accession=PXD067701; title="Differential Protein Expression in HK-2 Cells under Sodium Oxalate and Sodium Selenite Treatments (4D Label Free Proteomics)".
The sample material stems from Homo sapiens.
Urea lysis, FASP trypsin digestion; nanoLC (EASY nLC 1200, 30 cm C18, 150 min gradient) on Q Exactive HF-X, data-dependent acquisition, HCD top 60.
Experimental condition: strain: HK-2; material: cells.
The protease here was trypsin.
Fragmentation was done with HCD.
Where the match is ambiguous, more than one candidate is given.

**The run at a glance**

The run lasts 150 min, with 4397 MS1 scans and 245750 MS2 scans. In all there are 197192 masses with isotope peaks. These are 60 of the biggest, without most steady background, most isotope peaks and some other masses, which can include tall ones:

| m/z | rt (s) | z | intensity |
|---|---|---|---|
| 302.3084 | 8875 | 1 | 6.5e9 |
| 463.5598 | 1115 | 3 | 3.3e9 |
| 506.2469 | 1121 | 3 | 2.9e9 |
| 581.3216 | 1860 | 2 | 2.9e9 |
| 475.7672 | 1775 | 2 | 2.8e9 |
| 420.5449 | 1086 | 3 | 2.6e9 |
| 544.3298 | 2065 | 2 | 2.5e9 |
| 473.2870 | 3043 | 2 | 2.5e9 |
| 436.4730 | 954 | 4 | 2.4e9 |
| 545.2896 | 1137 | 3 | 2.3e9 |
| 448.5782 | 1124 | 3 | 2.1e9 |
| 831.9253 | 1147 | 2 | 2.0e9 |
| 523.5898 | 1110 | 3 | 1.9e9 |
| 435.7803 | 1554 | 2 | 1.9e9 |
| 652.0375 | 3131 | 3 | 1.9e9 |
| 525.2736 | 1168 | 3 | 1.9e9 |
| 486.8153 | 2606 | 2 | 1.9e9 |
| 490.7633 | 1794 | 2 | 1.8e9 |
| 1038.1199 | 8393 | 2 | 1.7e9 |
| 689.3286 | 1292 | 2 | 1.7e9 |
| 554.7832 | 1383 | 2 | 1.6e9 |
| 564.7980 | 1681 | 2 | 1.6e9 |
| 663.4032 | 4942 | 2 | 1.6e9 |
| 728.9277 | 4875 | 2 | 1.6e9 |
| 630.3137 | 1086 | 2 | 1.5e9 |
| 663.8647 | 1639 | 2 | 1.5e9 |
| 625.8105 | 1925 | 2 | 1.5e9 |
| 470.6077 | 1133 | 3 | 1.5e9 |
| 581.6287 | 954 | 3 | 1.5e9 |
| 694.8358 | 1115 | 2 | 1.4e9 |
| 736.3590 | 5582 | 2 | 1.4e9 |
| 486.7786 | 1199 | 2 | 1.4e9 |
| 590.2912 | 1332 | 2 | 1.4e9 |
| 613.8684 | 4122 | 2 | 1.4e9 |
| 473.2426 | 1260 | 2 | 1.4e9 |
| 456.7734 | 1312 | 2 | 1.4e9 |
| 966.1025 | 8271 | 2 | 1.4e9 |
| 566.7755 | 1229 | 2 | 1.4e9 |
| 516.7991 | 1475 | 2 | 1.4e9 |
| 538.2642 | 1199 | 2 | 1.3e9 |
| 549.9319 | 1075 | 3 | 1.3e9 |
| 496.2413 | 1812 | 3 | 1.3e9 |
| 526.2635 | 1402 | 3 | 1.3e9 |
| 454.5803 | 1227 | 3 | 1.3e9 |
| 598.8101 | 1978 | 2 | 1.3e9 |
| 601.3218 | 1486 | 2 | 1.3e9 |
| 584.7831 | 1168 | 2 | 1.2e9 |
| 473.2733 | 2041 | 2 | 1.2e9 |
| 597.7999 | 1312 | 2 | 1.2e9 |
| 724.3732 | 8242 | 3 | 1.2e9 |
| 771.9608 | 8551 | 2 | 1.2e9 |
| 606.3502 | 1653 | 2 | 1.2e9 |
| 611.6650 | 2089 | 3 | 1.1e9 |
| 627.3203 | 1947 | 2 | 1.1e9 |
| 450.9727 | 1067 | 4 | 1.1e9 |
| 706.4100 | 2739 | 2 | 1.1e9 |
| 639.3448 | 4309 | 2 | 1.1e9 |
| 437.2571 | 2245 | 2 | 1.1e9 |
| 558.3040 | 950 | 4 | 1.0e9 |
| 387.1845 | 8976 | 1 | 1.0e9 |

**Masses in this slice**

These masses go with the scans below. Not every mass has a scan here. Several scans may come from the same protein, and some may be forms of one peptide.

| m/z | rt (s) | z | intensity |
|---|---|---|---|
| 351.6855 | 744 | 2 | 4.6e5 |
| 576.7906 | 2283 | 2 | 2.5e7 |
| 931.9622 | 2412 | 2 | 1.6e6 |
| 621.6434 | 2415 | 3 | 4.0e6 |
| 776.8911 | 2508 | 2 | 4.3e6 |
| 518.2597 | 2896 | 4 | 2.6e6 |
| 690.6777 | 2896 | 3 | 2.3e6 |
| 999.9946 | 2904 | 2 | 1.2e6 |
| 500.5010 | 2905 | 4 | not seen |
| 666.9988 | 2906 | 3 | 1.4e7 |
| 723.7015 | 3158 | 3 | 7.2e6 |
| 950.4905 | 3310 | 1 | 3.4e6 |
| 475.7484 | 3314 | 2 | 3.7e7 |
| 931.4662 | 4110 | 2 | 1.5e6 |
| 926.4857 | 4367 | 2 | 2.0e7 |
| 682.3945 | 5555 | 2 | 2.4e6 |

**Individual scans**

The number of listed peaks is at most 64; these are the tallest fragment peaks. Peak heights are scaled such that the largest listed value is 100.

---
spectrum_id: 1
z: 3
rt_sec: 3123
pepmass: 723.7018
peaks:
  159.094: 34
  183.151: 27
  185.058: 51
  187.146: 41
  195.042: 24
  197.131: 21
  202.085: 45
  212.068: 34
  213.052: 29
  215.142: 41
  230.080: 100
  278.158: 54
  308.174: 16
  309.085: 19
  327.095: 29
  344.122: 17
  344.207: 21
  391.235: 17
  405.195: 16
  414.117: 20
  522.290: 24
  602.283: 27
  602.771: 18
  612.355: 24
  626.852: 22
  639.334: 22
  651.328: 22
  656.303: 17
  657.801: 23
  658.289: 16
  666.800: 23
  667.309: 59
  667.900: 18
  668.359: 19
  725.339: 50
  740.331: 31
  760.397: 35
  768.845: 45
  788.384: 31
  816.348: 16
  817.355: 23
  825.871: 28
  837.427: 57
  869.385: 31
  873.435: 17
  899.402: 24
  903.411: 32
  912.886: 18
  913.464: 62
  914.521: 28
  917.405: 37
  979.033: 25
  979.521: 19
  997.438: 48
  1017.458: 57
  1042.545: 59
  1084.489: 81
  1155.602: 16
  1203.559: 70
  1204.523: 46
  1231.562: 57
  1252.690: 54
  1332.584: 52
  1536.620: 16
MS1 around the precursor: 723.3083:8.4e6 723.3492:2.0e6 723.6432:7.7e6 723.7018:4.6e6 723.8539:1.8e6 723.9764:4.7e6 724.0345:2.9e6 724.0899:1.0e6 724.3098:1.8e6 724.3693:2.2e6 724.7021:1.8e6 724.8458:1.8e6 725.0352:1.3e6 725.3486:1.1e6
Ions assigned: 612.36 (y5); 1042.55 (y9); 1155.60 (y10 +I); 1252.69 (y11 +P); 626.85 (y11(2+)); 308.17 (b3 +VAH); 656.30 (b6 +SFN); 816.35 (b7 +C(+57.02)); 917.41 (b8 +T); 668.36 (y12-H2O(2+)); 899.40 (b8-H2O); 997.44 (b9-NH3)
Putative peptide: VAHSFNC(+57.02)TPIEGMLSHQLK
Assignment confidence: 90%
Other candidates: -

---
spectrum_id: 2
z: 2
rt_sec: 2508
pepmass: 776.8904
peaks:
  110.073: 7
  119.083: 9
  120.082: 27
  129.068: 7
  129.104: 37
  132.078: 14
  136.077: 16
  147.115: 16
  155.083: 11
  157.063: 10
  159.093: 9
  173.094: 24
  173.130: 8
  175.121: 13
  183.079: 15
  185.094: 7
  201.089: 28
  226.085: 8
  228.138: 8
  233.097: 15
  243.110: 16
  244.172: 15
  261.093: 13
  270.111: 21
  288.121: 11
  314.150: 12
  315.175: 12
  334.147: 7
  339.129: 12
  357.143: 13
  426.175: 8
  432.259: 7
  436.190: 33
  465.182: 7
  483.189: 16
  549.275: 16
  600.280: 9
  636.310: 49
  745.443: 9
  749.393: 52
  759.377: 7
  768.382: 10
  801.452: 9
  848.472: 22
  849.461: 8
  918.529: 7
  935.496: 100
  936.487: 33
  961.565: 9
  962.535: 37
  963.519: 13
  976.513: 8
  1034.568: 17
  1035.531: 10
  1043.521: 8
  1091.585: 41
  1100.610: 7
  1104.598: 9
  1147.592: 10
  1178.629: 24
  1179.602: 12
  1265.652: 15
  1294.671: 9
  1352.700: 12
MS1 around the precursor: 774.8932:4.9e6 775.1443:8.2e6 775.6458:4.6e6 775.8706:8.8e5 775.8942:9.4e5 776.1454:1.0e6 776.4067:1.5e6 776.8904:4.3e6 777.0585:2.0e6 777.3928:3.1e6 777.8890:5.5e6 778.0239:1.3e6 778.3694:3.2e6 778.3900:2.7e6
Ions assigned: 147.12 (y1 +K); 436.19 (y3 +C(+57.02)E); 549.28 (y4 +L); 636.31 (y5 +S); 749.39 (y6 +L); 848.47 (y7 +V); 935.50 (y8 +S); 1034.57 (y9 +V); 1091.59 (y10 +G); 1178.63 (y11 +S); 1265.65 (y12 +S); 1352.70 (y13 +S); 201.09 (b2 +EA); 288.12 (b3 +S); 129.10 (y1-H2O); 183.08 (b2-H2O); 270.11 (b3-H2O); 357.14 (b4-H2O); 173.09 (a2); 768.38 (prec-NH3(2+))
Putative peptide: EASSSGVSVLSLC(+57.02)EK
Assignment confidence: 99%
Other candidates: -

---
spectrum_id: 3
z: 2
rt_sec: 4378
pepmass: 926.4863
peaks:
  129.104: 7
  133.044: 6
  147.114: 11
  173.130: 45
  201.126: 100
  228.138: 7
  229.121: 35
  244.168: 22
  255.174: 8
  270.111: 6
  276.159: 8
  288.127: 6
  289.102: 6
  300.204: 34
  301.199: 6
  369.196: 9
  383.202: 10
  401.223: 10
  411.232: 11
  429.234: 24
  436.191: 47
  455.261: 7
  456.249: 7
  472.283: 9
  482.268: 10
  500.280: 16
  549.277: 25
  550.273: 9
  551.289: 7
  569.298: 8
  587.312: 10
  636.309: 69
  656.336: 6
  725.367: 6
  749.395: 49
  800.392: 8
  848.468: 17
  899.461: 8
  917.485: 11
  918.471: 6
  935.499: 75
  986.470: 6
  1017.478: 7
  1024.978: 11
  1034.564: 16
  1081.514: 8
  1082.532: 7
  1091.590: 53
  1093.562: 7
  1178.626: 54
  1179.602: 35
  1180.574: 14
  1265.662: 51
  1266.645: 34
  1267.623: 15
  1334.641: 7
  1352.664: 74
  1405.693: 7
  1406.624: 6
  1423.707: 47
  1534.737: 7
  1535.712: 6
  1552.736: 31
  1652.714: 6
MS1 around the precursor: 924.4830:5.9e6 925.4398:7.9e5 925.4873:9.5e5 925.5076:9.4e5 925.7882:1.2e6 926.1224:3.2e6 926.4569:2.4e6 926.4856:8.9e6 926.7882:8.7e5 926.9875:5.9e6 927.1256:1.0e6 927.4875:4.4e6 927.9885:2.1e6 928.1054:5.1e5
Against scan 2, this peptide measures about 299.19 Da heavier. Shared peaks include that scan's y5, y6, y7, y8, y9, y10, y11 and y12. Shifted by that mass: that scan's b2 to 500.28 (b5 here), b3 to 587.31 (b6 here).
Ions assigned: 147.11 (y1 +K); 276.16 (y2 +E); 436.19 (y3 +C(+57.02)); 549.28 (y4 +L); 636.31 (y5 +S); 749.40 (y6 +L); 848.47 (y7 +V); 935.50 (y8 +S); 1034.56 (y9 +V); 1091.59 (y10 +G); 1178.63 (y11 +S); 1265.66 (y12 +S); 1423.71 (y14 +AS); 201.13 (b2 +SL); 429.23 (b4 +VE); 500.28 (b5 +A); 587.31 (b6 +S); 129.10 (y1-H2O); 917.49 (y8-H2O); 918.47 (y8-NH3); 1405.69 (y14-H2O); 1534.74 (y15-H2O); 411.23 (b4-H2O); 482.27 (b5-H2O); 569.30 (b6-H2O); 656.34 (b7-H2O); 800.39 (b9-H2O); 899.46 (b10-H2O); 173.13 (a2); 472.28 (a5); 229.12 (int(VE)); 133.04 (immonium C(cam))
Putative peptide: SLVEASSSGVSVLSLC(+57.02)EK
Assignment confidence: 99%
Other candidates: -

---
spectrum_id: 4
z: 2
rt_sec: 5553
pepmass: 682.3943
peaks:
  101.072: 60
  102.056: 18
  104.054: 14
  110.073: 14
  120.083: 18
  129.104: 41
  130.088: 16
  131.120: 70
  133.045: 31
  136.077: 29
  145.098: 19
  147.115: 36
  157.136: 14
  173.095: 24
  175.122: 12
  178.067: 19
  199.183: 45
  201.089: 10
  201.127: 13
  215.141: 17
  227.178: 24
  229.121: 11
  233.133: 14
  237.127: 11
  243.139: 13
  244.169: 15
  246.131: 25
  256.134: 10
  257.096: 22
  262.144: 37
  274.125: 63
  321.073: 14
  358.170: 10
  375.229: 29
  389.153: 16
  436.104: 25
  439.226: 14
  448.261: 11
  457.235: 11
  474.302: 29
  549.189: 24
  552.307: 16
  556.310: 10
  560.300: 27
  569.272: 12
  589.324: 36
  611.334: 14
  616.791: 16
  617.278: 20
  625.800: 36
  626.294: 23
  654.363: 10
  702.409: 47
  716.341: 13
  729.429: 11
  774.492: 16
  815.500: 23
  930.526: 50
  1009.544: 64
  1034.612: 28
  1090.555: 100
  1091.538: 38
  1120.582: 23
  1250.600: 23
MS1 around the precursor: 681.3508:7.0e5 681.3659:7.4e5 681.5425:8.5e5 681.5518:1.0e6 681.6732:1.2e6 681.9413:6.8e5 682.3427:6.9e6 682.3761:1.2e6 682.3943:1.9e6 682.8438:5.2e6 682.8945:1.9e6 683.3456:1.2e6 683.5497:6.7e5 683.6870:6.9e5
Ions assigned: 147.12 (y1 +K); 439.23 (y3 +YE); 552.31 (y4 +L); 1009.54 (y8); 227.18 (b2 +LL); 129.10 (y1-H2O); 130.09 (y1-NH3); 1120.58 (y9-NH3); 560.30 (y9-H2O(2+)); 199.18 (a2); 101.07 (immonium Q); 102.06 (immonium E); 120.08 (immonium F); 136.08 (immonium Y)
Putative peptide: LLQPFNVLYEK
Assignment confidence: 99%
Other candidates: -

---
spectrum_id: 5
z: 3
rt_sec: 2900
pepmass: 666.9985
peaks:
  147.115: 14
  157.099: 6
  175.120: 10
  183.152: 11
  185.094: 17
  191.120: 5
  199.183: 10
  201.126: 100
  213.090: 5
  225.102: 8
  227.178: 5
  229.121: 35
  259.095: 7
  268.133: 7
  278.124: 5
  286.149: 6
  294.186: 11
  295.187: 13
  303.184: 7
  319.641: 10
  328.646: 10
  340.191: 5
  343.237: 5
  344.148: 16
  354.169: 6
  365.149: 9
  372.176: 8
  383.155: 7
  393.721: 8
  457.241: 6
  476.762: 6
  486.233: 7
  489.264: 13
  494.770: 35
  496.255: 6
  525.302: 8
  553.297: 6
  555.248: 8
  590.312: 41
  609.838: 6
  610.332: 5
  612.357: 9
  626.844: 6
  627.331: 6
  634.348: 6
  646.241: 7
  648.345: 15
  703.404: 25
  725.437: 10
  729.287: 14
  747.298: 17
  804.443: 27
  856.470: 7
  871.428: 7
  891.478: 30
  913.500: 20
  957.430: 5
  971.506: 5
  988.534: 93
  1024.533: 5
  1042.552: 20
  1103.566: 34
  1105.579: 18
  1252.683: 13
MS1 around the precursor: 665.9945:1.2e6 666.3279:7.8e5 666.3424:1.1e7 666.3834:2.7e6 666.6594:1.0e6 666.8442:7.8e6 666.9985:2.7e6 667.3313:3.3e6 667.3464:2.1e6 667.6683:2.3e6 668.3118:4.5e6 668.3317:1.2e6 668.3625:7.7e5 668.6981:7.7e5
Compared with scan 1, this peptide measures about 170.11 Da lighter. The peaks in common include scan 1's y5, y9, y11 and y11(2+). Shifted by that mass: that scan's b7 to 646.24 (b5 here), b8 to 747.30 (b6 here).
Ions assigned: 147.12 (y1 +K); 612.36 (y5); 725.44 (y6 +L); 856.47 (y7 +M); 913.50 (y8 +G); 1042.55 (y9 +E); 1252.68 (y11 +PI); 626.84 (y11(2+)); 225.10 (b2 +HS); 372.18 (b3 +F); 646.24 (b5 +NC(+57.02)); 747.30 (b6 +T); 957.43 (b8 +PI); 1024.53 (y9-H2O); 729.29 (b6-H2O); 365.15 (b6-H2O(2+))
Putative peptide: HSFNC(+57.02)TPIEGMLSHQLK
Assignment confidence: 99%
Other candidates: -

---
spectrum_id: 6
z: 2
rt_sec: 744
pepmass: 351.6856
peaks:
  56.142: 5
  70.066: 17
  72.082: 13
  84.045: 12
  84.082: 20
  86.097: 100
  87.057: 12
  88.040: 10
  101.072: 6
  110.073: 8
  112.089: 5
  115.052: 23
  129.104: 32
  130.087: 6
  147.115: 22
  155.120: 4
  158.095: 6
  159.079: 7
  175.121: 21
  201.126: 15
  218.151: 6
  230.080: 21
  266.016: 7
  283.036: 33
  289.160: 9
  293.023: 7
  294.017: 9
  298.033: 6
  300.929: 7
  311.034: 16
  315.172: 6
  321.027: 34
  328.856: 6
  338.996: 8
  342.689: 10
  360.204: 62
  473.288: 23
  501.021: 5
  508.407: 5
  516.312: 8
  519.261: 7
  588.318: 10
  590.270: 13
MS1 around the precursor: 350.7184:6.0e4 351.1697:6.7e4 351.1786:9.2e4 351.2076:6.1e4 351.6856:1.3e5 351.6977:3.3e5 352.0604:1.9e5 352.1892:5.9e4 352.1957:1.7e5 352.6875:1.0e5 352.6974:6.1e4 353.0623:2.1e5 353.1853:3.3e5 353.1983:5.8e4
Ions assigned: 175.12 (y1 +R); 360.20 (y3 +AN); 473.29 (y4 +I); 588.32 (y5 +D); 115.05 (b2 +GG); 230.08 (b3 +D); 158.10 (y1-NH3); 87.06 (a2); 86.10 (immonium L/I); 88.04 (immonium D); 112.09 (immonium R-NH3)
Putative peptide: GGDIANR
Assignment confidence: 98%
Other candidates: -

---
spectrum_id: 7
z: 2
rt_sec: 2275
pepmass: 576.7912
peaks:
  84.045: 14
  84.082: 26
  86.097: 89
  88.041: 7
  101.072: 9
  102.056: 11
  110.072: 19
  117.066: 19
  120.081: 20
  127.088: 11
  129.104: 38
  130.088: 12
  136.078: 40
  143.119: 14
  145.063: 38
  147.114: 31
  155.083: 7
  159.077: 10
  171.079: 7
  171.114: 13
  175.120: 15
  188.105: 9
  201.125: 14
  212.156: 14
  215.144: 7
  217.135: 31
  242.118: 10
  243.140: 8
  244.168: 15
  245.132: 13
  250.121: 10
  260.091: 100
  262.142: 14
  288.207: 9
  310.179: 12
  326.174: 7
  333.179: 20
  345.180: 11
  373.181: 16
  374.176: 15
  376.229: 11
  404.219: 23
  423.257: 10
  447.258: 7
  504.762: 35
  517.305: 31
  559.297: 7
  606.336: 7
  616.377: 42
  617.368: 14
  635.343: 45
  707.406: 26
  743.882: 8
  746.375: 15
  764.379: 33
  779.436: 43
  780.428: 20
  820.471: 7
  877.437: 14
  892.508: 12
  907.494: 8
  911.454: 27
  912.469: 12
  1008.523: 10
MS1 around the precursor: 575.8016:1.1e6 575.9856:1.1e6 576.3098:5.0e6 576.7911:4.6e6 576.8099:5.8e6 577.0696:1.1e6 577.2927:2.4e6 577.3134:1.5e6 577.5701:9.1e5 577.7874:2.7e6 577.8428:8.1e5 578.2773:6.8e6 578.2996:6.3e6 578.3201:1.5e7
Ions assigned: 147.11 (y1 +K); 310.18 (y2 +Y); 423.26 (y3 +L); 635.34 (y5 +PD); 764.38 (y6 +E); 911.45 (y7 +F); 1008.52 (y8 +P); 504.76 (y8(2+)); 145.06 (b2 +SG); 242.12 (b3 +P); 129.10 (y1-H2O); 130.09 (y1-NH3); 746.38 (y6-H2O); 374.18 (y6-NH3(2+)); 117.07 (a2); 326.17 (int(PDL)); 84.05 (immonium E-H2O); 84.08 (immonium K-NH3); 86.10 (immonium L/I); 88.04 (immonium D); 102.06 (immonium E); 120.08 (immonium F); 136.08 (immonium Y)
Putative peptide: SGPFEPDLYK
Assignment confidence: 99%
Other candidates: -

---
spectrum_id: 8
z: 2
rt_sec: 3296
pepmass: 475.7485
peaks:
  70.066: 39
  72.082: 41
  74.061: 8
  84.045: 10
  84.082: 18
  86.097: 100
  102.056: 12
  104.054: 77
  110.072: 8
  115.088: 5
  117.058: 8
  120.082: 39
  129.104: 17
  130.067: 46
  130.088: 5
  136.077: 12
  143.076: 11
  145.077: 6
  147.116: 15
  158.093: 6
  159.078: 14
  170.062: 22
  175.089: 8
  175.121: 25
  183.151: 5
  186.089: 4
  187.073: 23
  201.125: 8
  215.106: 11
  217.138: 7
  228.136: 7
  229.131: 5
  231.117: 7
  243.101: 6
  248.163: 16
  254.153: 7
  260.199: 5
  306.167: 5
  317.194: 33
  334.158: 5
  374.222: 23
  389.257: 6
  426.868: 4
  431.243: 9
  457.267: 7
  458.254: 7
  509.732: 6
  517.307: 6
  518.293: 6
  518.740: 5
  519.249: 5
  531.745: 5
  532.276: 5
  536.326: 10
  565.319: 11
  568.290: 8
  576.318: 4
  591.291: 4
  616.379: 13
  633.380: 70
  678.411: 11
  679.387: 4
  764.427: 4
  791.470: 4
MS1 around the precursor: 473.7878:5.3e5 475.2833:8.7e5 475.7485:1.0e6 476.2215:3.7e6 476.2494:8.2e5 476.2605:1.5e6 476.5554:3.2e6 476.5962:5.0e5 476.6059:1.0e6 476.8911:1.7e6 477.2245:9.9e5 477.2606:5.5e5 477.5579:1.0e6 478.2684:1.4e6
Ions assigned: 175.12 (y1 +R); 389.26 (y3 +TL); 536.33 (y4 +F); 633.38 (y5 +P); 317.19 (y5(2+)); 764.43 (y6 +M); 187.07 (b2 +DA); 158.09 (y1-NH3); 159.08 (a2); 70.07 (immonium P); 74.06 (immonium T); 86.10 (immonium L/I); 104.05 (immonium M); 120.08 (immonium F)
Putative peptide: DAMPFTLR
Assignment confidence: 98%
Other candidates: -

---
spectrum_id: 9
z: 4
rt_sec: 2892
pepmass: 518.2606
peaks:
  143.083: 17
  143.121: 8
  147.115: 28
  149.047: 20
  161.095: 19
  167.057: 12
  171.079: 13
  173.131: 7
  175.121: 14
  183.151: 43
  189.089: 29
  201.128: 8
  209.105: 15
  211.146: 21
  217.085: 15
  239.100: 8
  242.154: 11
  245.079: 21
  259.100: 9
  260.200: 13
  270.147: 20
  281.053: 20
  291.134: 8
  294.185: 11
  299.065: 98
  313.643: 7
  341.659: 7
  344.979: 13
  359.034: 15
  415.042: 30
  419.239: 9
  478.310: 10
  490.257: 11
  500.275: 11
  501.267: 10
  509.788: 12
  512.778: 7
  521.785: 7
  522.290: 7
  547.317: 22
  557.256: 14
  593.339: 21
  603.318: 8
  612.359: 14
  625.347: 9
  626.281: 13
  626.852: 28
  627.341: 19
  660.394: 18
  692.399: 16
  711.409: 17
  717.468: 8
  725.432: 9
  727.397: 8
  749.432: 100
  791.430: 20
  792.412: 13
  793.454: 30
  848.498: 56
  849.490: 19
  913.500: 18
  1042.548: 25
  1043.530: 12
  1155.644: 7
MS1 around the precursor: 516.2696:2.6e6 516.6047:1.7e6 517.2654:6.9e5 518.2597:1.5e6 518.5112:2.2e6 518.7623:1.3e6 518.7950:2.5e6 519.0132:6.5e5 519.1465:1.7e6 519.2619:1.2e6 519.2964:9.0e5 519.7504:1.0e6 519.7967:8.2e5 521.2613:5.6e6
Compared with scan 5, the neutral mass is about 71.04 Da heavier. Recurring here: that scan's y1, y5, y6, y8, y9 and y11(2+).
Ions assigned: 147.12 (y1 +K); 260.20 (y2 +L); 612.36 (y5 +SHQ); 725.43 (y6 +L); 913.50 (y8 +GM); 1042.55 (y9 +E); 521.79 (y9(2+)); 1155.64 (y10 +I); 626.85 (y11(2+) +P); 209.11 (b2 +AH); 557.26 (b5 +SFN); 512.78 (y9-H2O(2+)); 522.29 (y9(2+) isotope)
Putative peptide: AHSFNC(+57.02)TPIEGMLSHQLK
Assignment confidence: 90%
Other candidates: -

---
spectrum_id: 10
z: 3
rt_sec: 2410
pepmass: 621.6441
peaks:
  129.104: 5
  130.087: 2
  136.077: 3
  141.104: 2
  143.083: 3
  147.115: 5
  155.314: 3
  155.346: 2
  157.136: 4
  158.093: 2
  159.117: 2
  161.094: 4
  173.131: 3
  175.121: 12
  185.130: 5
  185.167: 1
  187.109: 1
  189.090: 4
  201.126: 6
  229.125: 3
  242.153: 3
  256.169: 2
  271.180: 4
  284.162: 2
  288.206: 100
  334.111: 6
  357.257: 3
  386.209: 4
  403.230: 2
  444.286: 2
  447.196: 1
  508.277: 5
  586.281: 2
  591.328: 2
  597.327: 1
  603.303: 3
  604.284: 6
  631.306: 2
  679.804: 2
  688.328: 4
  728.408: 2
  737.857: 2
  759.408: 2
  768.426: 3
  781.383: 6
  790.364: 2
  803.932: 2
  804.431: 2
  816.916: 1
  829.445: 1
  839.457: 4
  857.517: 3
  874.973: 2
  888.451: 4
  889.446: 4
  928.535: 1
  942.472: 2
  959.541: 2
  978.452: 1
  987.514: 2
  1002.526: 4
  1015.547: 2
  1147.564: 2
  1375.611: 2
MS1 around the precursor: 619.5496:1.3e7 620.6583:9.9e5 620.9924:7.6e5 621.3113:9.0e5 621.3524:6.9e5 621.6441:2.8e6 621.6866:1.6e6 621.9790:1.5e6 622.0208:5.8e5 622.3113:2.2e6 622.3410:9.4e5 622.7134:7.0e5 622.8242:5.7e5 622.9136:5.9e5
Ions assigned: 147.12 (y1 +K); 357.26 (y3 +PL); 444.29 (y4 +S); 728.41 (y6 +HF); 888.45 (y7 +C(+57.02)); 987.51 (y8 +V); 1147.56 (y9 +C(+57.02)); 631.31 (y10(2+) +N); 1375.61 (y11 +N); 688.33 (y11(2+)); 737.86 (y12(2+) +V); 781.38 (y13(2+) +S); 189.09 (b2 +TS); 129.10 (y1-H2O); 130.09 (y1-NH3); 679.80 (y11-NH3(2+)); 284.16 (b3-H2O); 161.09 (a2); 889.45 (y7 isotope)
Putative peptide: TSISVNNC(+57.02)VC(+57.02)HFSPLK
Assignment confidence: 90%
Other candidates: -

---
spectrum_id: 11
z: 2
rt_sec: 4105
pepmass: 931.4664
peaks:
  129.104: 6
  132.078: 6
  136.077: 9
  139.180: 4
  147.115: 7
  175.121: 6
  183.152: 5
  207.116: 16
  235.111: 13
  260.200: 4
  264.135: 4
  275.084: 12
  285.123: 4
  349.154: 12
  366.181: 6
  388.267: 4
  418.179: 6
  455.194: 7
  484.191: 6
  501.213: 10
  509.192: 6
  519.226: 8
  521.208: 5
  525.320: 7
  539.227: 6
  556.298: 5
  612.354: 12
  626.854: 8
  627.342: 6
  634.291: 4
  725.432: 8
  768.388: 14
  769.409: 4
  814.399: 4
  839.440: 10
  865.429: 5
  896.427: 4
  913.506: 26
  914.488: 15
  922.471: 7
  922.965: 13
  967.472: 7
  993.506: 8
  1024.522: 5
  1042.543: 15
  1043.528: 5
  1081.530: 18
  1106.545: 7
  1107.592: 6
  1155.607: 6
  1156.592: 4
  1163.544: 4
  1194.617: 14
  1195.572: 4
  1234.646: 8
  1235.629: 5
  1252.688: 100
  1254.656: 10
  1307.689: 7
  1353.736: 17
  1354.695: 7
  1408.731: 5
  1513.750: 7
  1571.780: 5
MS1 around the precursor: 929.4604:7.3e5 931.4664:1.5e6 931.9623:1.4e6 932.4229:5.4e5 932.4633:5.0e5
Against scan 5, the neutral mass is about 137.06 Da lighter. The peaks in common include that scan's y1, y5, y6, y8, y9, y11 and y11(2+). Shifted by that mass: scan 5's b5 to 509.19 (b4 here).
Ions assigned: 147.12 (y1 +K); 260.20 (y2 +L); 388.27 (y3 +Q); 525.32 (y4 +H); 612.35 (y5 +S); 725.43 (y6 +L); 913.51 (y8 +GM); 1042.54 (y9 +E); 1252.69 (y11 +PI); 626.85 (y11(2+)); 1353.74 (y12 +T); 1513.75 (y13 +C(+57.02)); 814.40 (y14(2+) +N); 235.11 (b2 +SF); 349.15 (b3 +N); 509.19 (b4 +C(+57.02)); 129.10 (y1-H2O); 839.44 (y7-NH3); 1024.52 (y9-H2O); 207.12 (a2); 922.47 (prec-H2O(2+)); 275.08 (int(NC(+57.02))); 922.97 (prec-H2O(2+) isotope)
Putative peptide: SFNC(+57.02)TPIEGMLSHQLK
Assignment confidence: 99%
Other candidates: -

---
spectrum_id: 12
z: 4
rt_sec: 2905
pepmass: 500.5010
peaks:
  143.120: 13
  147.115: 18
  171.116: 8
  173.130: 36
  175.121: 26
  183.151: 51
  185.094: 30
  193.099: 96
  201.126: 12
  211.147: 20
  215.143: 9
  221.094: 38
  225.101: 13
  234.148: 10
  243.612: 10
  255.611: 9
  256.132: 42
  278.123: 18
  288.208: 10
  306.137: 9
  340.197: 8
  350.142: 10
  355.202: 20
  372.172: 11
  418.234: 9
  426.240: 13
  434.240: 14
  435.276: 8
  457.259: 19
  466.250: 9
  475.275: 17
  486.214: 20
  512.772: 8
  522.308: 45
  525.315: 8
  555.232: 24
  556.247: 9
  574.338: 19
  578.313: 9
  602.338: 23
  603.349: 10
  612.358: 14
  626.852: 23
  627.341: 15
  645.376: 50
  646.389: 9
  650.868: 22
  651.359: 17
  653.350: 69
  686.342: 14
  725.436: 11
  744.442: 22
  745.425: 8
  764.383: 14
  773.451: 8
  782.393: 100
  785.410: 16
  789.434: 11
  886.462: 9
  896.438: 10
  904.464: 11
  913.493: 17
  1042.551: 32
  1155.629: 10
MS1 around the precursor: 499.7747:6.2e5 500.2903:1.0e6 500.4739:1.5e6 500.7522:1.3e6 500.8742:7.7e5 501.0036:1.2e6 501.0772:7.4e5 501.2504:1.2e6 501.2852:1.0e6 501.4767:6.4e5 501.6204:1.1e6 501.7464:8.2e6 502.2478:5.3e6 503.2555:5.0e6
Same neutral mass as scan 5, in a different charge state and at about the same time. Shared peaks include that scan's b2, b3, y1, y5, y6, y8, y9 and y11(2+).
Ions assigned: 147.12 (y1 +K); 525.32 (y4 +HQL); 612.36 (y5 +S); 725.44 (y6 +L); 913.49 (y8 +GM); 457.26 (y8(2+)); 1042.55 (y9 +E); 1155.63 (y10 +I); 578.31 (y10(2+)); 626.85 (y11(2+) +P); 418.23 (y11(3+)); 225.10 (b2 +HS); 372.17 (b3 +F); 486.21 (b4 +N); 243.61 (b4(2+)); 512.77 (y9-H2O(2+))
Putative peptide: HSFNC(+57.02)TPIEGMLSHQLK
Assignment confidence: 99%
Other candidates: -

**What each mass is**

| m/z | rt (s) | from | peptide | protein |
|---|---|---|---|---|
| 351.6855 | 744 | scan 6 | GGDIANR | PA2G4 |
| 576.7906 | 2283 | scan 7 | SGPFEPDLYK | PA2G4 |
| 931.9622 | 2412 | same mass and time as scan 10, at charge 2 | TSISVNNC(+57.02)VC(+57.02)HFSPLK | PA2G4 |
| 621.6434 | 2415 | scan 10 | TSISVNNC(+57.02)VC(+57.02)HFSPLK | PA2G4 |
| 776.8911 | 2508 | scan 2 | EASSSGVSVLSLC(+57.02)EK | PA2G4 |
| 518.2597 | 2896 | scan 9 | AHSFNC(+57.02)TPIEGMLSHQLK | PA2G4 |
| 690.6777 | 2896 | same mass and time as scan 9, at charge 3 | AHSFNC(+57.02)TPIEGMLSHQLK | PA2G4 |
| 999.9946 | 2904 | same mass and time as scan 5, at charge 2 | HSFNC(+57.02)TPIEGMLSHQLK | PA2G4 |
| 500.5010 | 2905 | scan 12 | HSFNC(+57.02)TPIEGMLSHQLK | PA2G4 |
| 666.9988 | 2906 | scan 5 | HSFNC(+57.02)TPIEGMLSHQLK | PA2G4 |
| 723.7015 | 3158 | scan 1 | VAHSFNC(+57.02)TPIEGMLSHQLK | PA2G4 |
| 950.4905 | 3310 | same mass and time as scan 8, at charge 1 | DAMPFTLR | PA2G4 |
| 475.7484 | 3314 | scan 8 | DAMPFTLR | PA2G4 |
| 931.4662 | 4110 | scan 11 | SFNC(+57.02)TPIEGMLSHQLK | PA2G4 |
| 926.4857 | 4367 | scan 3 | SLVEASSSGVSVLSLC(+57.02)EK | PA2G4 |
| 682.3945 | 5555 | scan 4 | LLQPFNVLYEK | PA2G4 |

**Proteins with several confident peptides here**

- Scans 1, 2, 3, 4, 5, 6, 7, 8, 9, 10, 11 and 12: 11 peptides of Proliferation-associated protein 2G4 (PA2G4, Q9UQ80). These scans cover residues 24-30, 34-51, 78-93, 173-191, 274-281, 301-311 and 335-344 of its 394 residues.